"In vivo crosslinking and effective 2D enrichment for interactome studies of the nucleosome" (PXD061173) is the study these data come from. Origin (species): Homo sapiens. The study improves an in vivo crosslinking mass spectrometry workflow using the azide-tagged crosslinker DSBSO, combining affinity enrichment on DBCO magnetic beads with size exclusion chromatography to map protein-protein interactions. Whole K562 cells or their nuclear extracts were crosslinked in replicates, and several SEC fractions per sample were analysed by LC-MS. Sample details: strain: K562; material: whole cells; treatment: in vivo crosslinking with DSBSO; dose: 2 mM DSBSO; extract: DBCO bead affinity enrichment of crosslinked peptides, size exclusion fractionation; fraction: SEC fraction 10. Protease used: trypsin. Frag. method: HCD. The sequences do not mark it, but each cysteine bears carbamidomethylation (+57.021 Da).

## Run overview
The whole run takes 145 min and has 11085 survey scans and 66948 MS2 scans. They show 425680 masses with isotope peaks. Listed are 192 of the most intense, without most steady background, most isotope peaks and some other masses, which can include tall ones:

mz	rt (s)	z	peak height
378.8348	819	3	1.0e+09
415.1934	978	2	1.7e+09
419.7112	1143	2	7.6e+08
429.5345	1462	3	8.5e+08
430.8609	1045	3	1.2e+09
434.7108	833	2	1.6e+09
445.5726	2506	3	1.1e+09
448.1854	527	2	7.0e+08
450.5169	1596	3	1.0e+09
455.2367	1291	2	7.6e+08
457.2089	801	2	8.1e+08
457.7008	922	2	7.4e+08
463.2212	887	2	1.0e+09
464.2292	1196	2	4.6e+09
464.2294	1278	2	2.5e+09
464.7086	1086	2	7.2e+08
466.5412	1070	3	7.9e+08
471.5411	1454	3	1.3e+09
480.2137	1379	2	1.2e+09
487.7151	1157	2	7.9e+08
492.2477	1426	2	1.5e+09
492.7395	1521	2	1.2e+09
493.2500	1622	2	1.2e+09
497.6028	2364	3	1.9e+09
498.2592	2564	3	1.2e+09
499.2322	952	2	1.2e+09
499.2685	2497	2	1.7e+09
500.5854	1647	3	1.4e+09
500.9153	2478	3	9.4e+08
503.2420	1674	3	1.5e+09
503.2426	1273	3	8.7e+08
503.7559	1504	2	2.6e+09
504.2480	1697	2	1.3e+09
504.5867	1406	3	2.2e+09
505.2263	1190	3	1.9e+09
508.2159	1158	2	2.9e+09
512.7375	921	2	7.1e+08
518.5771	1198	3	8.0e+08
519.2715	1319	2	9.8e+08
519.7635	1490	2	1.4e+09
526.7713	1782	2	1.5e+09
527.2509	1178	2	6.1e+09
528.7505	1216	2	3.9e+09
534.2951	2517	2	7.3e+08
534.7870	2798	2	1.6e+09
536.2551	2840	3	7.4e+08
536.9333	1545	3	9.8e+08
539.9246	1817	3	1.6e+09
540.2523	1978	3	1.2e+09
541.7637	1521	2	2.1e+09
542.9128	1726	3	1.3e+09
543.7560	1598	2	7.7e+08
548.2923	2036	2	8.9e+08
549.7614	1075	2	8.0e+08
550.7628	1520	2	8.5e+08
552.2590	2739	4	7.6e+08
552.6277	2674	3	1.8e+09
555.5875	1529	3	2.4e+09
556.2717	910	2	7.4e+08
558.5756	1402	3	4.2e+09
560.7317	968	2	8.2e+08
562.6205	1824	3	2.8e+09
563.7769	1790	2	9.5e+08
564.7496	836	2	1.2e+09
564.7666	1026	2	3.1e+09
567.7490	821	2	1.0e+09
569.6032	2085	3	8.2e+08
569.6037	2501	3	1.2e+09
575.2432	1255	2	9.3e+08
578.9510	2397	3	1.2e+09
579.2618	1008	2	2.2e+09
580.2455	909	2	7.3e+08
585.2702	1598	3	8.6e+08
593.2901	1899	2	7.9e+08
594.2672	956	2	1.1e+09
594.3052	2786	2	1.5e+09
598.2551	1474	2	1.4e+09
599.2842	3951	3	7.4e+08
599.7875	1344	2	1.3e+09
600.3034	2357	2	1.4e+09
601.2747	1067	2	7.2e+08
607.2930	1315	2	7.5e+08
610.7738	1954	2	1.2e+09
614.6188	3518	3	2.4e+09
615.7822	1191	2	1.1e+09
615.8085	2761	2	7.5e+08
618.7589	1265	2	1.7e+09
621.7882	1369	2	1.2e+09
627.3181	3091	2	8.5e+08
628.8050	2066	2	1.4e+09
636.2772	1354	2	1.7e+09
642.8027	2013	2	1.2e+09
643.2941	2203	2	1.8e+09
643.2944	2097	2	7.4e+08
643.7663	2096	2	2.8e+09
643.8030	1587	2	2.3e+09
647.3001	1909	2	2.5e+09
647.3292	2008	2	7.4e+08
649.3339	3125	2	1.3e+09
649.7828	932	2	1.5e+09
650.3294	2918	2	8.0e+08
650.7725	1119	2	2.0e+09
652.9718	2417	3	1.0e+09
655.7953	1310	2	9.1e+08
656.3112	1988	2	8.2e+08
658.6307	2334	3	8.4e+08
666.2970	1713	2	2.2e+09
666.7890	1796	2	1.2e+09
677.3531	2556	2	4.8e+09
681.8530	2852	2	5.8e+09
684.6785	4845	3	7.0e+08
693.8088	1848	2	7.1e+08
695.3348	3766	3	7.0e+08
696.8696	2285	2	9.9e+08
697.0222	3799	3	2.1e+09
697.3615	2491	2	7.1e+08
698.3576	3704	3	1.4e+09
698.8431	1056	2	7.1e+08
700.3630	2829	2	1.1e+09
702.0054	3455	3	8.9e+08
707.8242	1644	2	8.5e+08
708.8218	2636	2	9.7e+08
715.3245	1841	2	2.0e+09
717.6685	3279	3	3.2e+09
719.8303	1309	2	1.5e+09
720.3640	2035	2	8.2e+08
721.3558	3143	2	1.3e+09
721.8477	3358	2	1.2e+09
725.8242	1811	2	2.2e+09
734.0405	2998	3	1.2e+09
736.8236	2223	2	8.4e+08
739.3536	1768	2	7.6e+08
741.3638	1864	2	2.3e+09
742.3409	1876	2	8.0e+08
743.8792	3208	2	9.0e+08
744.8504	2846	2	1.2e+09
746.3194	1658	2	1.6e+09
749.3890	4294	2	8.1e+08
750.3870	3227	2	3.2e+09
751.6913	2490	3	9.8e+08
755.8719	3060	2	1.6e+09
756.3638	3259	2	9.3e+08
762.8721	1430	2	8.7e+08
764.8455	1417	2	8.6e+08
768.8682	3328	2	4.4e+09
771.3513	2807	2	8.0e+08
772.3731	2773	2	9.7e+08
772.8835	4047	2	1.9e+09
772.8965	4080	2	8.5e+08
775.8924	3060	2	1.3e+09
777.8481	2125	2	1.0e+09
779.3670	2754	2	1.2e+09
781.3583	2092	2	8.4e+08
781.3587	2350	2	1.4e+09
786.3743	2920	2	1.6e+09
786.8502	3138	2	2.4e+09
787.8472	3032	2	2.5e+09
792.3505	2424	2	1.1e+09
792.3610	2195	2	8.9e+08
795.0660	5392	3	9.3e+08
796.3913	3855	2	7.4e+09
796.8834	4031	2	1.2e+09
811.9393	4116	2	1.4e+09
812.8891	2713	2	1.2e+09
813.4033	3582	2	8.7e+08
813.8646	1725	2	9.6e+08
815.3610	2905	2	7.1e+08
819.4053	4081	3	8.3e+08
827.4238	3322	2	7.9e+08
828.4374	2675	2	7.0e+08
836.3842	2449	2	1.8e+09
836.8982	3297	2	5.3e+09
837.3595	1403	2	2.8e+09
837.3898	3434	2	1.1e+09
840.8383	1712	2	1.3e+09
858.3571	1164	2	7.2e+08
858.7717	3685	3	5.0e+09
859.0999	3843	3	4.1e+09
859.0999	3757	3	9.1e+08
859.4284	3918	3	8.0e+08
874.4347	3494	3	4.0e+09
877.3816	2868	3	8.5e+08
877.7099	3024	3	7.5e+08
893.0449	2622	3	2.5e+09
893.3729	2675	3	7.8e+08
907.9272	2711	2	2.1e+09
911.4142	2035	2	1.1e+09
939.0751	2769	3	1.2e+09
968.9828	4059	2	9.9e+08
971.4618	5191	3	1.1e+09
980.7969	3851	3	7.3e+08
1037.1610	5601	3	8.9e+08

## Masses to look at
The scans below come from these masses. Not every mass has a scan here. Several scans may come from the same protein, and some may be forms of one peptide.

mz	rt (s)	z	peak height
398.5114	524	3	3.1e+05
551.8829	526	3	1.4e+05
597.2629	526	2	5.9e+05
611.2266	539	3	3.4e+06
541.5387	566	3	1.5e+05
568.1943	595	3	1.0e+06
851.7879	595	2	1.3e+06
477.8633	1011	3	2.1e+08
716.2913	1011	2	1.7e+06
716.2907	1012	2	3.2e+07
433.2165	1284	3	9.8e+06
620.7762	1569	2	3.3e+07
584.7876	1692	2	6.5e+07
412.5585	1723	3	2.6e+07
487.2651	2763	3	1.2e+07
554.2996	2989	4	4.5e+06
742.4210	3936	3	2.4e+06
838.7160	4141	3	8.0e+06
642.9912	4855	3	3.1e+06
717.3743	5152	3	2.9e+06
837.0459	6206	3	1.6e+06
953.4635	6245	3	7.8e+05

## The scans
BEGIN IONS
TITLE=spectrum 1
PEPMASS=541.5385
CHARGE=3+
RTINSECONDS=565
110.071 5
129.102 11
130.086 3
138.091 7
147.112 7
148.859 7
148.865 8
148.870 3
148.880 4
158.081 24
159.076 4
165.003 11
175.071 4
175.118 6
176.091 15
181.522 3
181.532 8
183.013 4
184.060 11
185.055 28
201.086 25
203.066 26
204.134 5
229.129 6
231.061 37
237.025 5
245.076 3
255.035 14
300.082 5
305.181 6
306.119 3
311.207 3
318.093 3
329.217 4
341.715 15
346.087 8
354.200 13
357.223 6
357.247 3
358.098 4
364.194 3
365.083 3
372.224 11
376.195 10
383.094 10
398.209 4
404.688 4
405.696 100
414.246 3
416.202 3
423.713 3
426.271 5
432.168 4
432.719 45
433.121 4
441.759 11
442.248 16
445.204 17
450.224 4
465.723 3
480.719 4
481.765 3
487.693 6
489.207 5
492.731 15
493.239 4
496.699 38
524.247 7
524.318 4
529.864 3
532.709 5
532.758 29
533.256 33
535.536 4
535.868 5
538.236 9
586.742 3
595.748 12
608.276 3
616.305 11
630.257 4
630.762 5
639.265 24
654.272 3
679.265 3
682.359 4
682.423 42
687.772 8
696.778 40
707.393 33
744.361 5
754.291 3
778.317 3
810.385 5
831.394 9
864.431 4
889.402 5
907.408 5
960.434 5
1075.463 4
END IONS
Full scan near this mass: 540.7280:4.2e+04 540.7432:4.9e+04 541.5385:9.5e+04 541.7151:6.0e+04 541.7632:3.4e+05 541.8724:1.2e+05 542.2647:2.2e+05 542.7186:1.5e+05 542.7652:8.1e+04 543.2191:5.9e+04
Suggested sequence: DDDSDDESQSSHTGK
Conf.: 99%
Next best: nothing close
Assigned peaks: {"y1+": 147.112, "y2+": 204.134, "y3+": 305.181, "y6+": 616.305, "y7+": 744.361, "y8+": 831.394, "y8++": 416.202, "y9+": 960.434, "y9++": 480.719, "y10+": 1075.463, "y10++": 538.236, "y11++": 595.748, "y12++": 639.265, "y13++": 696.778, "y14++": 754.291, "b2+": 231.061, "b3+": 346.087, "b4+": 433.121, "y1-H2O+": 129.102, "y1-NH3+": 130.086, "y11-H2O++": 586.742, "y12-H2O++": 630.257, "y13-H2O++": 687.772, "a2+": 203.066, "a3+": 318.093, "parent-H2O+++": 535.536, "parent-NH3+++": 535.868, "imm. H": 110.071, "y12-H2O++ 13C": 630.762}

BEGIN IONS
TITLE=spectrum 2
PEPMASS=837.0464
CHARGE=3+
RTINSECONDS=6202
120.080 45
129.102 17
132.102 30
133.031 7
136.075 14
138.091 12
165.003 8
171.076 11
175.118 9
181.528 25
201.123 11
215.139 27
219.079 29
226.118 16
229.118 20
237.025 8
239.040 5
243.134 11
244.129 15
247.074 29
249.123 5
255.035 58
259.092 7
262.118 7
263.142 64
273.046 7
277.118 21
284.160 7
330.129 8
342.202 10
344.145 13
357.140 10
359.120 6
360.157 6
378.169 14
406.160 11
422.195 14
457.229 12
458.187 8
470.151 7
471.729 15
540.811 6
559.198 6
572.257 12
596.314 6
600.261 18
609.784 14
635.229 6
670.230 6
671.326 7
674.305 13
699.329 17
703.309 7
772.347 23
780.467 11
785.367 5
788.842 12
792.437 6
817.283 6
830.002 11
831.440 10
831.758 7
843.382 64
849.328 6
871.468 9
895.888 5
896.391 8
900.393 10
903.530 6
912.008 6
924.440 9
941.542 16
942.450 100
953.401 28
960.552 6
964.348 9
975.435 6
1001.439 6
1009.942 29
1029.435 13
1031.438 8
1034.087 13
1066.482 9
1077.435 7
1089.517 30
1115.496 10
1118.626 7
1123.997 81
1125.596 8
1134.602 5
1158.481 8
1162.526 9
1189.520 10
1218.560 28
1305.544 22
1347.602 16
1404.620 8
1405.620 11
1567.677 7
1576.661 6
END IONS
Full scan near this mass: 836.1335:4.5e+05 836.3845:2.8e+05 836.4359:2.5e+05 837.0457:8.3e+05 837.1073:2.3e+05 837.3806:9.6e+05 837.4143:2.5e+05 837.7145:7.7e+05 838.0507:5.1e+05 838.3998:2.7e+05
Suggested sequence: DKPSGDTAAVFEEGGDVDDLLDMI
Conf.: 99%
Next best: nothing close
Assigned peaks: {"y1+": 132.102, "y2+": 263.142, "y3+": 378.169, "y11+": 1162.526, "y14+": 1567.677, "b2+": 244.129, "b6+": 600.261, "b8+": 772.347, "b9+": 843.382, "b9++": 422.195, "b10+": 942.450, "b10++": 471.729, "b11+": 1089.517, "b12+": 1218.560, "b12++": 609.784, "b13+": 1347.602, "b13++": 674.305, "b14+": 1404.620, "b16+": 1576.661, "b16++": 788.842, "b18++": 895.888, "b19++": 953.401, "b20++": 1009.942, "b21++": 1066.482, "b22++": 1123.997, "b23++": 1189.520, "y3-H2O+": 360.157, "b2-H2O+": 226.118, "b10-H2O+": 924.440, "DL-CO internal": 201.123, "DM-CO internal": 219.079, "DL internal": 229.118, "DM internal": 247.074, "FE-CO internal": 249.123, "EE internal": 259.092, "FE internal": 277.118, "DVD internal": 330.129, "DLL internal": 342.202, "DDL internal": 344.145, "PSGD internal": 357.140, "EGGD internal": 359.120, "FEE internal": 406.160, "DDLL internal": 457.229, "PSGDT internal": 458.187, "imm. F": 120.080, "b18++ 13C": 896.391, "b14+ 13C": 1405.620}

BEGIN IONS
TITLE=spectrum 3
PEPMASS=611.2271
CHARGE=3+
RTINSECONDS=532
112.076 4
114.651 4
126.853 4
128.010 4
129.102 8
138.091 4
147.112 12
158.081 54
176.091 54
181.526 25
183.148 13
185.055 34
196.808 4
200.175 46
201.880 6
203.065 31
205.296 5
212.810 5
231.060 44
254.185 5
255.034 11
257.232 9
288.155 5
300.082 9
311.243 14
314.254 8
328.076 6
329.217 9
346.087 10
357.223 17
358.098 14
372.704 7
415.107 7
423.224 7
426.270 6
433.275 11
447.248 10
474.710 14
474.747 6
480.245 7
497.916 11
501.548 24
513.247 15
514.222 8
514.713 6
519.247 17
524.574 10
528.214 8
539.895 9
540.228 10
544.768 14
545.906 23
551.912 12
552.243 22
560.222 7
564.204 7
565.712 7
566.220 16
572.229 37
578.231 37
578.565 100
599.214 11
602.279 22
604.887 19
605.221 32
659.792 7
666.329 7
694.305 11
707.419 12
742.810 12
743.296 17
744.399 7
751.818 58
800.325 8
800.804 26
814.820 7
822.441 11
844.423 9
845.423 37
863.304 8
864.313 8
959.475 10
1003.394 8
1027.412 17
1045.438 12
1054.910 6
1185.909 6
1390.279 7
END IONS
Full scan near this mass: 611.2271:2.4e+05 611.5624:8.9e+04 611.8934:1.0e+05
Suggested sequence: DDDS(ph)DDESQSSHTGKK via the M+1 peak
Conf.: 99%
Next best: nothing close
Assigned peaks: {"y1+": 147.112, "y4+": 433.275, "y7+": 744.399, "y7++": 372.704, "y9+": 959.475, "y9++": 480.245, "y10++": 544.768, "y11++": 602.279, "y12++": 659.792, "y13++": 743.296, "y14++": 800.804, "b2+": 231.060, "b3+": 346.087, "y1-H2O+": 129.102, "y13-H3PO4++": 694.305, "y14-H3PO4++": 751.818, "b3-H2O+": 328.076, "b4-H3PO4+": 415.107, "a2+": 203.065, "parent-H3PO4+++": 578.231, "parent-H2O+++": 604.887, "parent-NH3+++": 605.221, "parent-H3PO4+++ 13C": 578.565}

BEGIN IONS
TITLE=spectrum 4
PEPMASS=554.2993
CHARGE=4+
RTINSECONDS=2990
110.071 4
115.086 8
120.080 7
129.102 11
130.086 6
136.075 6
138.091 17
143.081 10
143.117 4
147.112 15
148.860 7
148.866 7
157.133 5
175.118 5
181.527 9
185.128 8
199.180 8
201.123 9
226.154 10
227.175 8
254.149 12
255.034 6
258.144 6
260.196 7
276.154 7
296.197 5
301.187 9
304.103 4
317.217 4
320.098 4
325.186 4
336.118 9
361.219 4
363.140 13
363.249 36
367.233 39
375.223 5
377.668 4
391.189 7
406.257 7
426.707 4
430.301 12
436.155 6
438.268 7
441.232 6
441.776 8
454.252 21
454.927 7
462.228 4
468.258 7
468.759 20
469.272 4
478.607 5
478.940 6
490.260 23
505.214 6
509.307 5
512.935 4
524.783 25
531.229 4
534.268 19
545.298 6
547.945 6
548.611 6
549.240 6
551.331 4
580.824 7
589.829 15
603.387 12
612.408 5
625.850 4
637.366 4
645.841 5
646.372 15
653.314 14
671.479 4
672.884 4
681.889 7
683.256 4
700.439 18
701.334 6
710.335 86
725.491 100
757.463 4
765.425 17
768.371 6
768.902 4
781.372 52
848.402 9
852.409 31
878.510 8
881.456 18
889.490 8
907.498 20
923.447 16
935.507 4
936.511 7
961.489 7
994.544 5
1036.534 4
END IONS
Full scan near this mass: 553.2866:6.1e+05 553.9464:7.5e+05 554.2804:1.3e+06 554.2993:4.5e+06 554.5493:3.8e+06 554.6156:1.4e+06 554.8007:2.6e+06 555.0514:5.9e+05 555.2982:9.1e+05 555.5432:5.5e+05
Suggested sequence: VGMS(ph)LVALKKALAAAGYDVEK
Conf.: 65%
Next best: nothing close
Assigned peaks: {"y1+": 147.112, "y2+": 276.154, "y3+": 375.223, "y4+": 490.260, "y5+": 653.314, "y6+": 710.335, "y7+": 781.372, "y7++": 391.189, "y8+": 852.409, "y8++": 426.707, "y9+": 923.447, "y9++": 462.228, "y10+": 1036.534, "b11++": 589.829, "b12++": 646.372, "b13++": 681.889, "b13+++": 454.927, "b14+++": 478.607, "y1-NH3+": 130.086, "y2-H2O+": 258.144, "y15-H2O++": 765.425, "b9-H2O+": 961.489, "b10-H2O++": 545.298, "b11-H2O++": 580.824, "b12-H2O++": 637.366, "b13-H2O++": 672.884, "a2+": 129.102, "GYD internal": 336.118, "imm. Y": 136.075, "b14+++ 13C": 478.940}

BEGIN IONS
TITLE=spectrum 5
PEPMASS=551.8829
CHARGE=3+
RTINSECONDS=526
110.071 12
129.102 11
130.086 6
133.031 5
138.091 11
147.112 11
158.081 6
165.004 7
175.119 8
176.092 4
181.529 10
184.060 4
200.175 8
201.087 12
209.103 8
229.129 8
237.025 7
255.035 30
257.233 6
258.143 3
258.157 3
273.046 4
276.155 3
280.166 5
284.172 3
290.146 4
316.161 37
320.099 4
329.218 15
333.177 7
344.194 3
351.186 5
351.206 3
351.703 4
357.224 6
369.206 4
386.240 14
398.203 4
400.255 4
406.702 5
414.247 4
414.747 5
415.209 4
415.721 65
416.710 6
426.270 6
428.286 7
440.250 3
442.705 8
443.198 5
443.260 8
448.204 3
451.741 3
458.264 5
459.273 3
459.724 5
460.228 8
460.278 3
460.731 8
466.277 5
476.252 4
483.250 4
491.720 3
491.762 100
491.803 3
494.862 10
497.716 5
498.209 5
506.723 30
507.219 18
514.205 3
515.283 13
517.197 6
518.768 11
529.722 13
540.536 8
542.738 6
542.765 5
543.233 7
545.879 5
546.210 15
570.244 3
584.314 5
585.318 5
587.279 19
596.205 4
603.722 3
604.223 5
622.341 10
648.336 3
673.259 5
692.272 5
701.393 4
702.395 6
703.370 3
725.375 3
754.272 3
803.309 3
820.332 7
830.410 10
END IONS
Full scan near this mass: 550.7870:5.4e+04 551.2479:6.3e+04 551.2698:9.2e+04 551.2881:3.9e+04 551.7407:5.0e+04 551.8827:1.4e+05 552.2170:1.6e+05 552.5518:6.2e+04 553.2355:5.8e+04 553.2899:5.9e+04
Suggested sequence: NGHDGDTHQEDDGEK
Conf.: 90%
Next best: nothing close
Assigned peaks: {"y1+": 147.112, "y2+": 276.155, "y3+": 333.177, "y4+": 448.204, "y6+": 692.272, "y7+": 820.332, "y9++": 529.722, "y12++": 673.259, "y13+++": 494.862, "b6+": 596.205, "b10++": 546.210, "b11++": 603.722, "b14++": 754.272, "y1-H2O+": 129.102, "y1-NH3+": 130.086, "y2-H2O+": 258.143, "y7-NH3+": 803.309, "parent-H2O+++": 545.879, "imm. H": 110.071}

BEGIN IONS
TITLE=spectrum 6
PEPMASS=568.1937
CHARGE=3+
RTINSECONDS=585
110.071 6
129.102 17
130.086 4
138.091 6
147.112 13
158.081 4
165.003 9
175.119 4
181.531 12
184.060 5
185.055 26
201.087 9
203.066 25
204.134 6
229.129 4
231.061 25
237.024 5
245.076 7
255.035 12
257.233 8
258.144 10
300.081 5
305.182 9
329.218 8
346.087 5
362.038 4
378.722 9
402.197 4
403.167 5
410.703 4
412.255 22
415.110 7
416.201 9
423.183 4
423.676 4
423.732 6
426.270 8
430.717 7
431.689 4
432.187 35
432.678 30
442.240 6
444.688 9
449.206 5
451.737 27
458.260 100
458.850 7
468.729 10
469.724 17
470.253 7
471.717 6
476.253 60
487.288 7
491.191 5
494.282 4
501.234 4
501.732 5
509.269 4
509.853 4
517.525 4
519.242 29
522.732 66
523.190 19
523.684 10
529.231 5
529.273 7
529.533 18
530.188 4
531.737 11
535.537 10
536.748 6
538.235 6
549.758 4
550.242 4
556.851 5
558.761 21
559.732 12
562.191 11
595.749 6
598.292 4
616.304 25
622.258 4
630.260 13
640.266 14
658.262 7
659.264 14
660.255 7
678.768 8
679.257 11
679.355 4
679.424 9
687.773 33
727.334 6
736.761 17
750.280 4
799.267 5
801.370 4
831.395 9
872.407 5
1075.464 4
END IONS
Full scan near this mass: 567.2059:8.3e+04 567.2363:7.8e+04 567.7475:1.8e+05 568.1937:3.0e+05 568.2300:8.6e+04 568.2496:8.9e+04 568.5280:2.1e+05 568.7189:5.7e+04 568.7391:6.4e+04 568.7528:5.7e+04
Compared with scan 1, this peptide measures about 79.97 Da heavier. The peaks in common include scan 1's y2+, y3+, y6+, y8+, y8++, y10+, y10++ and y11++. Moved by the same mass, divided by the ion's charge: scan 1's y13++ to 736.761.
Suggested sequence: DDDS(ph)DDESQSSHTGK
Conf.: 99%
Next best: nothing close
Assigned peaks: {"y1+": 147.112, "y2+": 204.134, "y3+": 305.182, "y4+": 442.240, "y5+": 529.273, "y6+": 616.304, "y8+": 831.395, "y8++": 416.201, "y10+": 1075.464, "y10++": 538.235, "y11++": 595.749, "y13++": 736.761, "b2+": 231.061, "b3+": 346.087, "y1-H2O+": 129.102, "y1-NH3+": 130.086, "y6-H2O+": 598.292, "y7-NH3+": 727.334, "y9-H2O++": 471.717, "y10-H2O++": 529.231, "y12-H3PO4++": 630.260, "y13-H3PO4++": 687.773, "b4-H3PO4+": 415.110, "a2+": 203.066, "parent-H3PO4+++": 535.537, "parent-H2O+++": 562.191, "imm. H": 110.071}

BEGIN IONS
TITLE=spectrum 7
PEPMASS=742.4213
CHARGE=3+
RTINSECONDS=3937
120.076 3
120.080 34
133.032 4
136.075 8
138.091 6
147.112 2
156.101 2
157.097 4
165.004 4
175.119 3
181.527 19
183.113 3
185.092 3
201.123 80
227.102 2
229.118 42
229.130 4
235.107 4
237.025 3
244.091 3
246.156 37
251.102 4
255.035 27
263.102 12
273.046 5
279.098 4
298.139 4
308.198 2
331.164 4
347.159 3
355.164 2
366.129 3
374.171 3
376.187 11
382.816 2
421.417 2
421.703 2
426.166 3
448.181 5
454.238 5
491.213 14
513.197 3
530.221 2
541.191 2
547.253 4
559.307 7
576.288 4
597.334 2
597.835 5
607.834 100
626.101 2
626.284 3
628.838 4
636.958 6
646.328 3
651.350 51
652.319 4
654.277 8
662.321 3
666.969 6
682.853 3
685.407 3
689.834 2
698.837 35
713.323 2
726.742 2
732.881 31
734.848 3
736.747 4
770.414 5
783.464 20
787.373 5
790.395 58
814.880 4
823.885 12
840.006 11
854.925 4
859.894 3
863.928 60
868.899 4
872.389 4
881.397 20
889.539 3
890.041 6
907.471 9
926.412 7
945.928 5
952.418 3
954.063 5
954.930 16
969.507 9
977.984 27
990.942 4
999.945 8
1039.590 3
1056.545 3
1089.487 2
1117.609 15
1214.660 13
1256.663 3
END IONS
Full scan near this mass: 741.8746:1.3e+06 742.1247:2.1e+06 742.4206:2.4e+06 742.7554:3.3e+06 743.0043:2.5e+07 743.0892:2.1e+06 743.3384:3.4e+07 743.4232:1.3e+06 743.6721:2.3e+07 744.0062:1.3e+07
Suggested sequence: FGNEVIPVTVTVKGQPDVVVK
Conf.: 90%
Next best: nothing close
Assigned peaks: {"y1+": 147.112, "y13++": 685.407, "y15++": 783.464, "y16++": 840.006, "y17++": 889.539, "y18++": 954.063, "y20++": 1039.590, "b4+": 448.181, "b5+": 547.253, "b5-NH3+": 530.221, "parent-NH3+++": 736.747, "imm. F": 120.080}

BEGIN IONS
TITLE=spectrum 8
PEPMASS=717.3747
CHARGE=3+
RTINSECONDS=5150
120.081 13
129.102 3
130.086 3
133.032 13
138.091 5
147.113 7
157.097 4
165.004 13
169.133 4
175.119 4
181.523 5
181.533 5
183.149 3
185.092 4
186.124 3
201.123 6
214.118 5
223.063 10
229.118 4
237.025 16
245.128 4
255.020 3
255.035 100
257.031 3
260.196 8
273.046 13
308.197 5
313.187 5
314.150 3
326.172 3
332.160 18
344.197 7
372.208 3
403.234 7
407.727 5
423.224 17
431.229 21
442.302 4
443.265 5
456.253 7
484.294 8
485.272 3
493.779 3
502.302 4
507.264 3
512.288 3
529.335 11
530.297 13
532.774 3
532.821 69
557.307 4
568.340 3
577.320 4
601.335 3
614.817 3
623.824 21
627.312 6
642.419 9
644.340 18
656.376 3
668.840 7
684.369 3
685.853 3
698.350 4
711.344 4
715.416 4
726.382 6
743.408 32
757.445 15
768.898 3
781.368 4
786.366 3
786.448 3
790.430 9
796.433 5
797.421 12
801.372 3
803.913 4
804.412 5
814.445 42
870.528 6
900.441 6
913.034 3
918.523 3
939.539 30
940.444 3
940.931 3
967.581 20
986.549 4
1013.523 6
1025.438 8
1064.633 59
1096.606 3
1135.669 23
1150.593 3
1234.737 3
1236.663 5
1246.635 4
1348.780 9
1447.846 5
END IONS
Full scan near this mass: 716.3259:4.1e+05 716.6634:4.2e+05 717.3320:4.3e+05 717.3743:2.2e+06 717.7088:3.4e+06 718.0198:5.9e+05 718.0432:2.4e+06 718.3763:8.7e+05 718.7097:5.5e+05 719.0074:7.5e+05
Suggested sequence: none found

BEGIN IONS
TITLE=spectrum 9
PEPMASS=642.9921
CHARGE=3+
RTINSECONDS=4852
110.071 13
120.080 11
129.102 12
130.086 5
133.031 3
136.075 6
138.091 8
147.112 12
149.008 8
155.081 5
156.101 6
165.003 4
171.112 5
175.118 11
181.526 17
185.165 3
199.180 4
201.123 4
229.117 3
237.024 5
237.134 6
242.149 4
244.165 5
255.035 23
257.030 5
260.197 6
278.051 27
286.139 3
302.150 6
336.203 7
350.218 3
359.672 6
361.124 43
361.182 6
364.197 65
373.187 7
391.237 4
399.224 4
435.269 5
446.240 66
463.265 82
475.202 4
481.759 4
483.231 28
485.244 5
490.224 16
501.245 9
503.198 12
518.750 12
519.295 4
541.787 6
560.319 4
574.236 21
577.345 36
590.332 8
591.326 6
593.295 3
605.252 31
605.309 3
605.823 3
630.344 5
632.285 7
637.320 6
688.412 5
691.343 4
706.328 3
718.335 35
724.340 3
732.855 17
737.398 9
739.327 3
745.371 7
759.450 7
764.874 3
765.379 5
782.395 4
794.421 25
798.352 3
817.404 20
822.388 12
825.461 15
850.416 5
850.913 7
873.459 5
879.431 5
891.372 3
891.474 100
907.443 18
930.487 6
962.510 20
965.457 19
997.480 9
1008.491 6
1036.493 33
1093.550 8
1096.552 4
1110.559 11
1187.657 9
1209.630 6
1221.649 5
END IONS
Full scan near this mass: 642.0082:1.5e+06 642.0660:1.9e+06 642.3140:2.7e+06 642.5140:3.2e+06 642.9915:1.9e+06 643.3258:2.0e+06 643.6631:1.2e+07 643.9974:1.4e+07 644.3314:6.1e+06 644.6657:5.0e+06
Suggested sequence: IGLDFCKYLVLDEADR
Conf.: 99%
Next best: nothing close
Assigned peaks: {"y1+": 175.118, "y3+": 361.182, "y4+": 490.224, "y5+": 605.252, "y6+": 718.335, "y6++": 359.672, "y7+": 817.404, "y8+": 930.487, "y9+": 1093.550, "y10+": 1221.649, "y11++": 691.343, "y12++": 764.874, "y13++": 822.388, "y15++": 907.443, "b2+": 171.112, "b4+": 399.224, "b6+": 706.328, "b8+": 997.480, "b9+": 1110.559, "b10+": 1209.630, "parent-NH3+++": 637.320, "GLD internal": 286.139, "imm. F": 120.080, "imm. Y": 136.075, "y12++ 13C": 765.379}

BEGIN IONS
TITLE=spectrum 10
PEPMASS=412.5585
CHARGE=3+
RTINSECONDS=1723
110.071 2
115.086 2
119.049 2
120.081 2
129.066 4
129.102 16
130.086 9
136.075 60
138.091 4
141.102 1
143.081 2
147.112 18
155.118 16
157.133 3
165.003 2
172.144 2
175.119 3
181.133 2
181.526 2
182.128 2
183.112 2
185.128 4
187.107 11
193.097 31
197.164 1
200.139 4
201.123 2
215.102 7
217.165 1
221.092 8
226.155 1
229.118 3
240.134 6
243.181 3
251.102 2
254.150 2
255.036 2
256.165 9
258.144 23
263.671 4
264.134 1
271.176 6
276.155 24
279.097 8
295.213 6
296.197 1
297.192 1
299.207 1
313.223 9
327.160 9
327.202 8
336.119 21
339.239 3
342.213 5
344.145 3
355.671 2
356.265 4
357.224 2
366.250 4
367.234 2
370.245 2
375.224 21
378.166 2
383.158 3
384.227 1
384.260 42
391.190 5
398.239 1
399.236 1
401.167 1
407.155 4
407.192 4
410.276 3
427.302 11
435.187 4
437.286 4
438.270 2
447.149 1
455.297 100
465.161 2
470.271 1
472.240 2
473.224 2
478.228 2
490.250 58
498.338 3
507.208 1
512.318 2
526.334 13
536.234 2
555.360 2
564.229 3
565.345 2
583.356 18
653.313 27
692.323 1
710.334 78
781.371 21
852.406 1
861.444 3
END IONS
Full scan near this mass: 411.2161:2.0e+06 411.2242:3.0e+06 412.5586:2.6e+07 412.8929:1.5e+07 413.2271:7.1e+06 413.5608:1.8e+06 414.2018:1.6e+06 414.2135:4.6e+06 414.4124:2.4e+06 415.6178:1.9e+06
Suggested sequence: KALAAAGYDVEK
Conf.: 99%
Next best: nothing close
Assigned peaks: {"y1+": 147.112, "y2+": 276.155, "y3+": 375.224, "y4+": 490.250, "y5+": 653.313, "y5++": 327.160, "y6+": 710.334, "y6++": 355.671, "y7+": 781.371, "y7++": 391.190, "y8+": 852.406, "b2+": 200.139, "b3+": 313.223, "b4+": 384.260, "b5+": 455.297, "b6+": 526.334, "b6++": 263.671, "b7+": 583.356, "b9+": 861.444, "y1-H2O+": 129.102, "y1-NH3+": 130.086, "y2-H2O+": 258.144, "y4-H2O+": 472.240, "y4-NH3+": 473.224, "y6-H2O+": 692.323, "b2-H2O+": 182.128, "b2-NH3+": 183.112, "b3-H2O+": 295.213, "b3-NH3+": 296.197, "b4-H2O+": 366.250, "b4-NH3+": 367.234, "b5-H2O+": 437.286, "b5-NH3+": 438.270, "b7-H2O+": 565.345, "a2+": 172.144, "a4+": 356.265, "a5+": 427.302, "a6+": 498.338, "a7+": 555.360, "AA-CO internal": 115.086, "AG internal": 129.066, "AA internal": 143.081, "AL-CO internal": 157.133, "AL internal": 185.128, "DV-CO internal": 187.107, "GY-CO internal": 193.097, "VE-CO internal": 201.123, "DV internal": 215.102, "GY internal": 221.092, "VE internal": 229.118, "YD-CO internal": 251.102, "ALA internal": 256.165, "YD internal": 279.097, "ALAA internal": 327.202, "GYD internal": 336.119, "DVE internal": 344.145, "YDV internal": 378.166, "AGYD internal": 407.155, "GYDV internal": 435.187, "YDVE internal": 507.208, "imm. Y": 136.075}

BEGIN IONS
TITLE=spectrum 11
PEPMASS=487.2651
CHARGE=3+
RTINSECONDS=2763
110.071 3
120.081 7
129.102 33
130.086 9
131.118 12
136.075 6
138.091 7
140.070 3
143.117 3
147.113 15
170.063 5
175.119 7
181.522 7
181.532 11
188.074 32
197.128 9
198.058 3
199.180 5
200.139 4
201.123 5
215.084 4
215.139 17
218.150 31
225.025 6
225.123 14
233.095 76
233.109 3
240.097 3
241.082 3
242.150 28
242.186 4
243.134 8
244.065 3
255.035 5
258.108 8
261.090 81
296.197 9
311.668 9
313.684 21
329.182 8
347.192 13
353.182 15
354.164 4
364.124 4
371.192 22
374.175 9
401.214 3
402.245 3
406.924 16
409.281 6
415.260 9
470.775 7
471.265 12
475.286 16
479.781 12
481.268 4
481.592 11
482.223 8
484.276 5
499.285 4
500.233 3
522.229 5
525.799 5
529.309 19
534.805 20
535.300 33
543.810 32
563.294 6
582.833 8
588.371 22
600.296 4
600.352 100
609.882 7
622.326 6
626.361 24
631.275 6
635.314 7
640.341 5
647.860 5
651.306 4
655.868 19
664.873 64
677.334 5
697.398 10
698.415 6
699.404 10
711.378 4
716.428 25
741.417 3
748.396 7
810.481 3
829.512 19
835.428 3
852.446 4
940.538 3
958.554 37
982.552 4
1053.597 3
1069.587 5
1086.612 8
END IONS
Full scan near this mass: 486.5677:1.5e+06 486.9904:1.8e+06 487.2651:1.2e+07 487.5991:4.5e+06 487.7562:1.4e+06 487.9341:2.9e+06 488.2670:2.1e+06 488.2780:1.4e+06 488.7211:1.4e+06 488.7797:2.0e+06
Suggested sequence: MELQEIQLKEAK
Conf.: 98%
Next best: nothing close
Assigned peaks: {"y1+": 147.113, "y2+": 218.150, "y3+": 347.192, "y4+": 475.286, "y5+": 588.371, "y6+": 716.428, "y7+": 829.512, "y7++": 415.260, "y8+": 958.554, "y8++": 479.781, "y9+": 1086.612, "y9++": 543.810, "y10++": 600.352, "y11++": 664.873, "b2+": 261.090, "b3+": 374.175, "b5+": 631.275, "y1-H2O+": 129.102, "y1-NH3+": 130.086, "y2-H2O+": 200.139, "y2-NH3+": 201.123, "y3-H2O+": 329.182, "y6-H2O+": 698.415, "y6-NH3+": 699.404, "y8-H2O+": 940.538, "y8-H2O++": 470.775, "y8-NH3++": 471.265, "y9-NH3+": 1069.587, "y9-H2O++": 534.805, "y9-NH3++": 535.300, "y11-H2O++": 655.868, "a2+": 233.095, "parent-NH3+++": 481.592, "EL-CO internal": 215.139, "EL-H2O internal": 225.123, "QE-H2O internal": 240.097, "LQ internal": 242.150, "LK internal": 242.186, "EL internal": 243.134, "QE internal": 258.108, "ELQ-H2O internal": 353.182, "ELQ internal": 371.192, "LQEI internal": 484.276, "QLKE internal": 499.285, "ELQE internal": 500.233}

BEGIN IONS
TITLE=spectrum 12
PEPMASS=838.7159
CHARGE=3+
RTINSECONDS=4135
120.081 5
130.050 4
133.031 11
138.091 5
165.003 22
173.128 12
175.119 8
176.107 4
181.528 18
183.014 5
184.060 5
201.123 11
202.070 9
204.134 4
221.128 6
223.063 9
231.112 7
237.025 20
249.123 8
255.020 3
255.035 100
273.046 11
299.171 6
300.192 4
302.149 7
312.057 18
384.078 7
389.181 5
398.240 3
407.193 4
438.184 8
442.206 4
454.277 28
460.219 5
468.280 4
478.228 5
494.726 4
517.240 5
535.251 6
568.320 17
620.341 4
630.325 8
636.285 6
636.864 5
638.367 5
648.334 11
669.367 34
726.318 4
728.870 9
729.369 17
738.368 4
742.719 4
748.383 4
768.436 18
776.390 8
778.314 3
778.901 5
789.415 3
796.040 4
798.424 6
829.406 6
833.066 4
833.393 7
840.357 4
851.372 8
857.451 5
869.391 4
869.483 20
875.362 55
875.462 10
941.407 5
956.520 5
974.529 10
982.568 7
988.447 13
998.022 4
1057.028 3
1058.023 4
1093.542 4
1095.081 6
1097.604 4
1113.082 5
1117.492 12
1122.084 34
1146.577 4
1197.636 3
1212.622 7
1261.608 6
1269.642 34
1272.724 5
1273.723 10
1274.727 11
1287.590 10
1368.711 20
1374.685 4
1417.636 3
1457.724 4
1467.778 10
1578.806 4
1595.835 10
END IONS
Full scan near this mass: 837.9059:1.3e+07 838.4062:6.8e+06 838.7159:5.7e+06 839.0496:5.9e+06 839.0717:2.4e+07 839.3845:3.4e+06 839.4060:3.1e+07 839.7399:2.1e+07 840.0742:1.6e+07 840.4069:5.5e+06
Suggested sequence: ESLESEAELEGLQDAPAGPQVSEE
Conf.: 60%
Next best: nothing close
Assigned peaks: {"b8+": 875.362, "b9+": 988.447, "b10+": 1117.492, "b12+": 1287.590, "y1-H2O+": 130.050}

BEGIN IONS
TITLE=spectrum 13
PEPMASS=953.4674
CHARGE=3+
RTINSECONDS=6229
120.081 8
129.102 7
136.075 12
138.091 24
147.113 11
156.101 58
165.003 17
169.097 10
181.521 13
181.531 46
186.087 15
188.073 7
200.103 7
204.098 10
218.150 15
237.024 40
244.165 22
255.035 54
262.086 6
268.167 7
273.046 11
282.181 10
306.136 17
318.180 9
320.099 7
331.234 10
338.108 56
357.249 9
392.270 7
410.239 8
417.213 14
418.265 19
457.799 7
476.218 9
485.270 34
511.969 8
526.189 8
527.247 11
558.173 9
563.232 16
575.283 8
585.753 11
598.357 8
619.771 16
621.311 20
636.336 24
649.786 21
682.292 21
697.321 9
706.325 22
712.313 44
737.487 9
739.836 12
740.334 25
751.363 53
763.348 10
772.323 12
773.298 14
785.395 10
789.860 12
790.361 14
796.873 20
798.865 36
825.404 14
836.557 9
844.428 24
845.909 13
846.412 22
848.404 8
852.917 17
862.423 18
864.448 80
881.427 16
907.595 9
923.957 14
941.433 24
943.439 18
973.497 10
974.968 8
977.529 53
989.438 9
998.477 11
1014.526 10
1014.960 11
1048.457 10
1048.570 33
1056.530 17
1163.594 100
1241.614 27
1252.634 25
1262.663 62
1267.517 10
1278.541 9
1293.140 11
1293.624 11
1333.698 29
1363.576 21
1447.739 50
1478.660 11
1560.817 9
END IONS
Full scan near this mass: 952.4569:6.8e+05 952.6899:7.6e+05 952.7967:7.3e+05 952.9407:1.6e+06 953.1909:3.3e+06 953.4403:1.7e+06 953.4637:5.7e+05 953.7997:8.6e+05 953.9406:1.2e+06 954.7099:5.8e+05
Suggested sequence: NSKKY(ph)APTEAQLNAVDALIDSMSLAK
Conf.: 98%
Next best: nothing close
Assigned peaks: {"y1+": 147.113, "y2+": 218.150, "y3+": 331.234, "y4+": 418.265, "y6+": 636.336, "y7+": 751.363, "y8+": 864.448, "y9+": 977.529, "y10+": 1048.570, "y11+": 1163.594, "y12+": 1262.663, "y13+": 1333.698, "y14+": 1447.739, "y15+": 1560.817, "b10++": 585.753, "b11++": 649.786, "b12++": 706.325, "b13++": 763.348, "b14++": 798.865, "b15++": 848.404, "b17++": 941.433, "y1-H2O+": 129.102, "b12-H2O++": 697.321, "b14-H2O++": 789.860, "b14-NH3++": 790.361, "PTEAQ internal": 527.247, "imm. Y": 136.075}

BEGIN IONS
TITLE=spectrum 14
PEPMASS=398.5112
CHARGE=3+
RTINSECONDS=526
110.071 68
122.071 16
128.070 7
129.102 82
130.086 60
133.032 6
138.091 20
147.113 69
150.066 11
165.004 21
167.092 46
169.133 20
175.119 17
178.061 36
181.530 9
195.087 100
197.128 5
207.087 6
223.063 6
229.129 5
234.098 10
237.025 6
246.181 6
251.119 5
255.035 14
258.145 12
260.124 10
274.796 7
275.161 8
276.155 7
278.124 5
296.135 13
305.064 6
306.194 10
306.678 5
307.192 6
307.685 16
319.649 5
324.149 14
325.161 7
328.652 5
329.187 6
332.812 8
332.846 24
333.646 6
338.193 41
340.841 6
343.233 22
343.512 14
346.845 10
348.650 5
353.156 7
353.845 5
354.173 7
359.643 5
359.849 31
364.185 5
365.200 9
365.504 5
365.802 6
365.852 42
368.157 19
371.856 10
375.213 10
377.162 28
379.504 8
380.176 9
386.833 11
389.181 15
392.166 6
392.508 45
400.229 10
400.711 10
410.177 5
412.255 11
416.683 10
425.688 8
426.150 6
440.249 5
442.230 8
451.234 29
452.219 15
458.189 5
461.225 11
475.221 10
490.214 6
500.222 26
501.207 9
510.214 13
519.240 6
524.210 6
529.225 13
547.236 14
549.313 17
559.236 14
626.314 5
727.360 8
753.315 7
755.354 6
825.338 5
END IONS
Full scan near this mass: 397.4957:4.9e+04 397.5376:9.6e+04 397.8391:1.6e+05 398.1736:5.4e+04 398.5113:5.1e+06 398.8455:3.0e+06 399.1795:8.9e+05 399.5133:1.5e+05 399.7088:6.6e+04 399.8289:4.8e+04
Suggested sequence: GHTGGHHS(ph)PVK
Conf.: 98%
Next best: nothing close
Assigned peaks: {"y1+": 147.113, "y2+": 246.181, "y3+": 343.233, "y5++": 324.149, "y9++": 500.222, "y10+++": 379.504, "b2+": 195.087, "b3+": 296.135, "b4+": 353.156, "b5+": 410.177, "b6+": 547.236, "b8++": 426.150, "b10++": 524.210, "y1-H2O+": 129.102, "y1-NH3+": 130.086, "y4-H3PO4+": 412.255, "y5-H3PO4+": 549.313, "y5-H3PO4++": 275.161, "y8-H3PO4++": 400.711, "y9-H3PO4++": 451.234, "b3-H2O+": 278.124, "b5-H2O+": 392.166, "b6-H2O+": 529.225, "b7-H2O++": 333.646, "b8-H3PO4+": 753.315, "b8-H3PO4++": 377.162, "b9-H3PO4++": 425.688, "b10-H3PO4++": 475.221, "a2+": 167.092, "a4+": 325.161, "a6+": 519.240, "parent-H3PO4+++": 365.852, "parent-H2O+++": 392.508, "PV-CO internal": 169.133, "PV internal": 197.128, "HS(ph) internal": 305.064, "imm. H": 110.071}

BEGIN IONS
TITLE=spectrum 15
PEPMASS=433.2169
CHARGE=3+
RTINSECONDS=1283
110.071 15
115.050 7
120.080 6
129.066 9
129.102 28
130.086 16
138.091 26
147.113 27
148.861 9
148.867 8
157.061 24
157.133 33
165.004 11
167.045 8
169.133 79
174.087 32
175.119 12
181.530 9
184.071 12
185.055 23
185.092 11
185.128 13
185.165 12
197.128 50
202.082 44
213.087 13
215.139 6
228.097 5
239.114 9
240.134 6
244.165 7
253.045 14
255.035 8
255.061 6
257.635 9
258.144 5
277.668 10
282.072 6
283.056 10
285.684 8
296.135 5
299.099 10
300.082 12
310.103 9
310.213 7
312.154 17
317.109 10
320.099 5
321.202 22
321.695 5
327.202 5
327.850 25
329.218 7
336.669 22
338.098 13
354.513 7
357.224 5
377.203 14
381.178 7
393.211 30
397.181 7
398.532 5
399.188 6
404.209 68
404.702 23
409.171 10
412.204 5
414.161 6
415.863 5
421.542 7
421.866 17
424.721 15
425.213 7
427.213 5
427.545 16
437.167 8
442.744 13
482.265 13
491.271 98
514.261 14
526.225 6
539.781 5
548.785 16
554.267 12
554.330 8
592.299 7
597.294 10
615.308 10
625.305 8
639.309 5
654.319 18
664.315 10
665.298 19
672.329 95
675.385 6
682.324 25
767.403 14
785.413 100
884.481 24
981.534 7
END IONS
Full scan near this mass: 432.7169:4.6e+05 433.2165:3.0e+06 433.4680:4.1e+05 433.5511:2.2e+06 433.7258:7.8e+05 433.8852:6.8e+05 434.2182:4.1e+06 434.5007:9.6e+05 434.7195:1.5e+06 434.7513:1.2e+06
Suggested sequence: NSDPVIGTHTEK
Conf.: 99%
Next best: nothing close
Assigned peaks: {"y1+": 147.113, "y3+": 377.203, "y4+": 514.261, "y4++": 257.635, "y5+": 615.308, "y6+": 672.329, "y6++": 336.669, "y7+": 785.413, "y7++": 393.211, "y8+": 884.481, "y8++": 442.744, "y9+": 981.534, "y9++": 491.271, "y9+++": 327.850, "y10++": 548.785, "y11++": 592.299, "b2+": 202.082, "b3+": 317.109, "b4+": 414.161, "y1-H2O+": 129.102, "y1-NH3+": 130.086, "y2-H2O+": 258.144, "y5-H2O+": 597.294, "y6-H2O+": 654.319, "y7-H2O+": 767.403, "y9-H2O++": 482.265, "y10-H2O++": 539.781, "b2-H2O+": 184.071, "b2-NH3+": 185.055, "b3-H2O+": 299.099, "b3-NH3+": 300.082, "a2+": 174.087, "parent-H2O+++": 427.213, "parent-NH3+++": 427.545, "PV-CO internal": 169.133, "DP-CO internal": 185.092, "PV internal": 197.128, "DP internal": 213.087, "TH internal": 239.114, "GTH internal": 296.135, "PVI internal": 310.213, "DPV internal": 312.154, "GTHT internal": 397.181, "SDPV internal": 399.188, "imm. H": 110.071}

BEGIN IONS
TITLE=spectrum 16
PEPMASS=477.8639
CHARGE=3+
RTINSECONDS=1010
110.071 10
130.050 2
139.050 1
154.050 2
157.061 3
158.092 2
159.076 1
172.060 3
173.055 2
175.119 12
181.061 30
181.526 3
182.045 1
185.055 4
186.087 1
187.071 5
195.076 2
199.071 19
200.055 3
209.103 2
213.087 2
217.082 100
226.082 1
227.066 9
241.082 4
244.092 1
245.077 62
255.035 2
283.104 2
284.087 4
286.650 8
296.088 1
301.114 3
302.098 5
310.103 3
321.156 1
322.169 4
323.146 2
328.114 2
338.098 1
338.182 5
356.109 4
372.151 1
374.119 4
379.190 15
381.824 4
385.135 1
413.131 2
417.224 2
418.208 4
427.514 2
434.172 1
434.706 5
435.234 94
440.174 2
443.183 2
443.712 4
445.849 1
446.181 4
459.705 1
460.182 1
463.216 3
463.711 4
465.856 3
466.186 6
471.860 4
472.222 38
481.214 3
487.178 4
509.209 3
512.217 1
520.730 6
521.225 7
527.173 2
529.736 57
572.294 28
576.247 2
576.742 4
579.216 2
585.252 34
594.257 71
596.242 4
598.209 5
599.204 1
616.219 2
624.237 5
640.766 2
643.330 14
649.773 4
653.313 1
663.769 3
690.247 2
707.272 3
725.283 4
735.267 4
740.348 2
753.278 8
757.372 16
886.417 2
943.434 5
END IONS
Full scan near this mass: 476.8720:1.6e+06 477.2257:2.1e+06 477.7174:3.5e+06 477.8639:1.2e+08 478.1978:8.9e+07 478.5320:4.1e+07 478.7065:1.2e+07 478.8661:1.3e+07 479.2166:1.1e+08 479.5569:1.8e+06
Suggested sequence: DEEDGENAHPYR
Conf.: 99%
Next best: nothing close
Assigned peaks: {"y1+": 175.119, "y2+": 338.182, "y3+": 435.234, "y4+": 572.294, "y4++": 286.650, "y5+": 643.330, "y5++": 322.169, "y6+": 757.372, "y6++": 379.190, "y7+": 886.417, "y7++": 443.712, "y8+": 943.434, "y8++": 472.222, "y9++": 529.736, "y10++": 594.257, "b2+": 245.077, "b3+": 374.119, "y1-NH3+": 158.092, "y2-NH3+": 321.156, "y3-H2O+": 417.224, "y3-NH3+": 418.208, "y6-NH3+": 740.348, "y7-H2O++": 434.706, "y8-H2O++": 463.216, "y8-NH3++": 463.711, "y9-H2O++": 520.730, "y9-NH3++": 521.225, "y10-H2O++": 585.252, "y11-H2O++": 649.773, "b2-H2O+": 227.066, "b3-H2O+": 356.109, "a2+": 217.082, "parent-H2O+++": 471.860, "GE-CO internal": 159.076, "DG internal": 173.055, "NA internal": 186.087, "GE internal": 187.071, "AH internal": 209.103, "EN-H2O internal": 226.082, "EN internal": 244.092, "GEN-H2O internal": 283.104, "EDG-H2O internal": 284.087, "GEN internal": 301.114, "EDG internal": 302.098, "NAH internal": 323.146, "GENA internal": 372.151, "imm. H": 110.071}

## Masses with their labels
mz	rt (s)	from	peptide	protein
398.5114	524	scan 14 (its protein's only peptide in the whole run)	GHTGGHHS(ph)PVK	SCLY (rests on one peptide)
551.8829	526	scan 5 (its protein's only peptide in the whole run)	NGHDGDTHQEDDGEK	TLE5 (rests on one peptide)
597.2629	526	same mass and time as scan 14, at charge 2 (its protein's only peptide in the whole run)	GHTGGHHS(ph)PVK	SCLY (rests on one peptide)
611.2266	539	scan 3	DDDS(ph)DDESQSSHTGKK via the M+1 peak	UFL1
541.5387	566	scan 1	DDDSDDESQSSHTGK	UFL1
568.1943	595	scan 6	DDDS(ph)DDESQSSHTGK	UFL1
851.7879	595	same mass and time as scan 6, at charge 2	DDDS(ph)DDESQSSHTGK	UFL1
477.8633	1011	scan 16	DEEDGENAHPYR	SAMSN1
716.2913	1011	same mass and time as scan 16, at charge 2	DEEDGENAHPYR	SAMSN1
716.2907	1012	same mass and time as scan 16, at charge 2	DEEDGENAHPYR	SAMSN1
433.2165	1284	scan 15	NSDPVIGTHTEK	SAMSN1
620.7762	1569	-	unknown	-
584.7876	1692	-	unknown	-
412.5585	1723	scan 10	KALAAAGYDVEK	H1-2 (or a close relative)
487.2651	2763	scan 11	MELQEIQLKEAK	TPM3 (or a close relative)
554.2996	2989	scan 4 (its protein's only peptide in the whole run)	VGMS(ph)LVALKKALAAAGYDVEK (uncertain)	H1-6, if the peptide is right (rests on one peptide)
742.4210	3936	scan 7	FGNEVIPVTVTVKGQPDVVVK	ACAT1
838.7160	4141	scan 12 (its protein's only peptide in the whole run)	ESLESEAELEGLQDAPAGPQVSEE (uncertain)	ANKMY2, if the peptide is right (rests on one peptide)
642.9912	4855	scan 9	IGLDFCKYLVLDEADR	DDX3X (or a close relative)
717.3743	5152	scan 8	unknown	-
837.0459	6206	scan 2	DKPSGDTAAVFEEGGDVDDLLDMI	XRCC5
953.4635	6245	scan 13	NSKKY(ph)APTEAQLNAVDALIDSMSLAK	XRCC5

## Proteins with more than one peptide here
- Scans 1, 3 and 6: 2 peptides of E3 UFM1-protein ligase 1 (UFL1, O94874). These scans cover residues 455-470 of its 794 residues.
- Scans 2 and 13: 2 peptides of X-ray repair cross-complementing protein 5 (XRCC5, P13010). These scans cover residues 440-465 and 709-732 of its 732 residues.
- Scans 15 and 16: 2 peptides of SAM domain-containing protein SAMSN-1 (SAMSN1, Q9NSI8). These scans cover residues 94-117 of its 373 residues.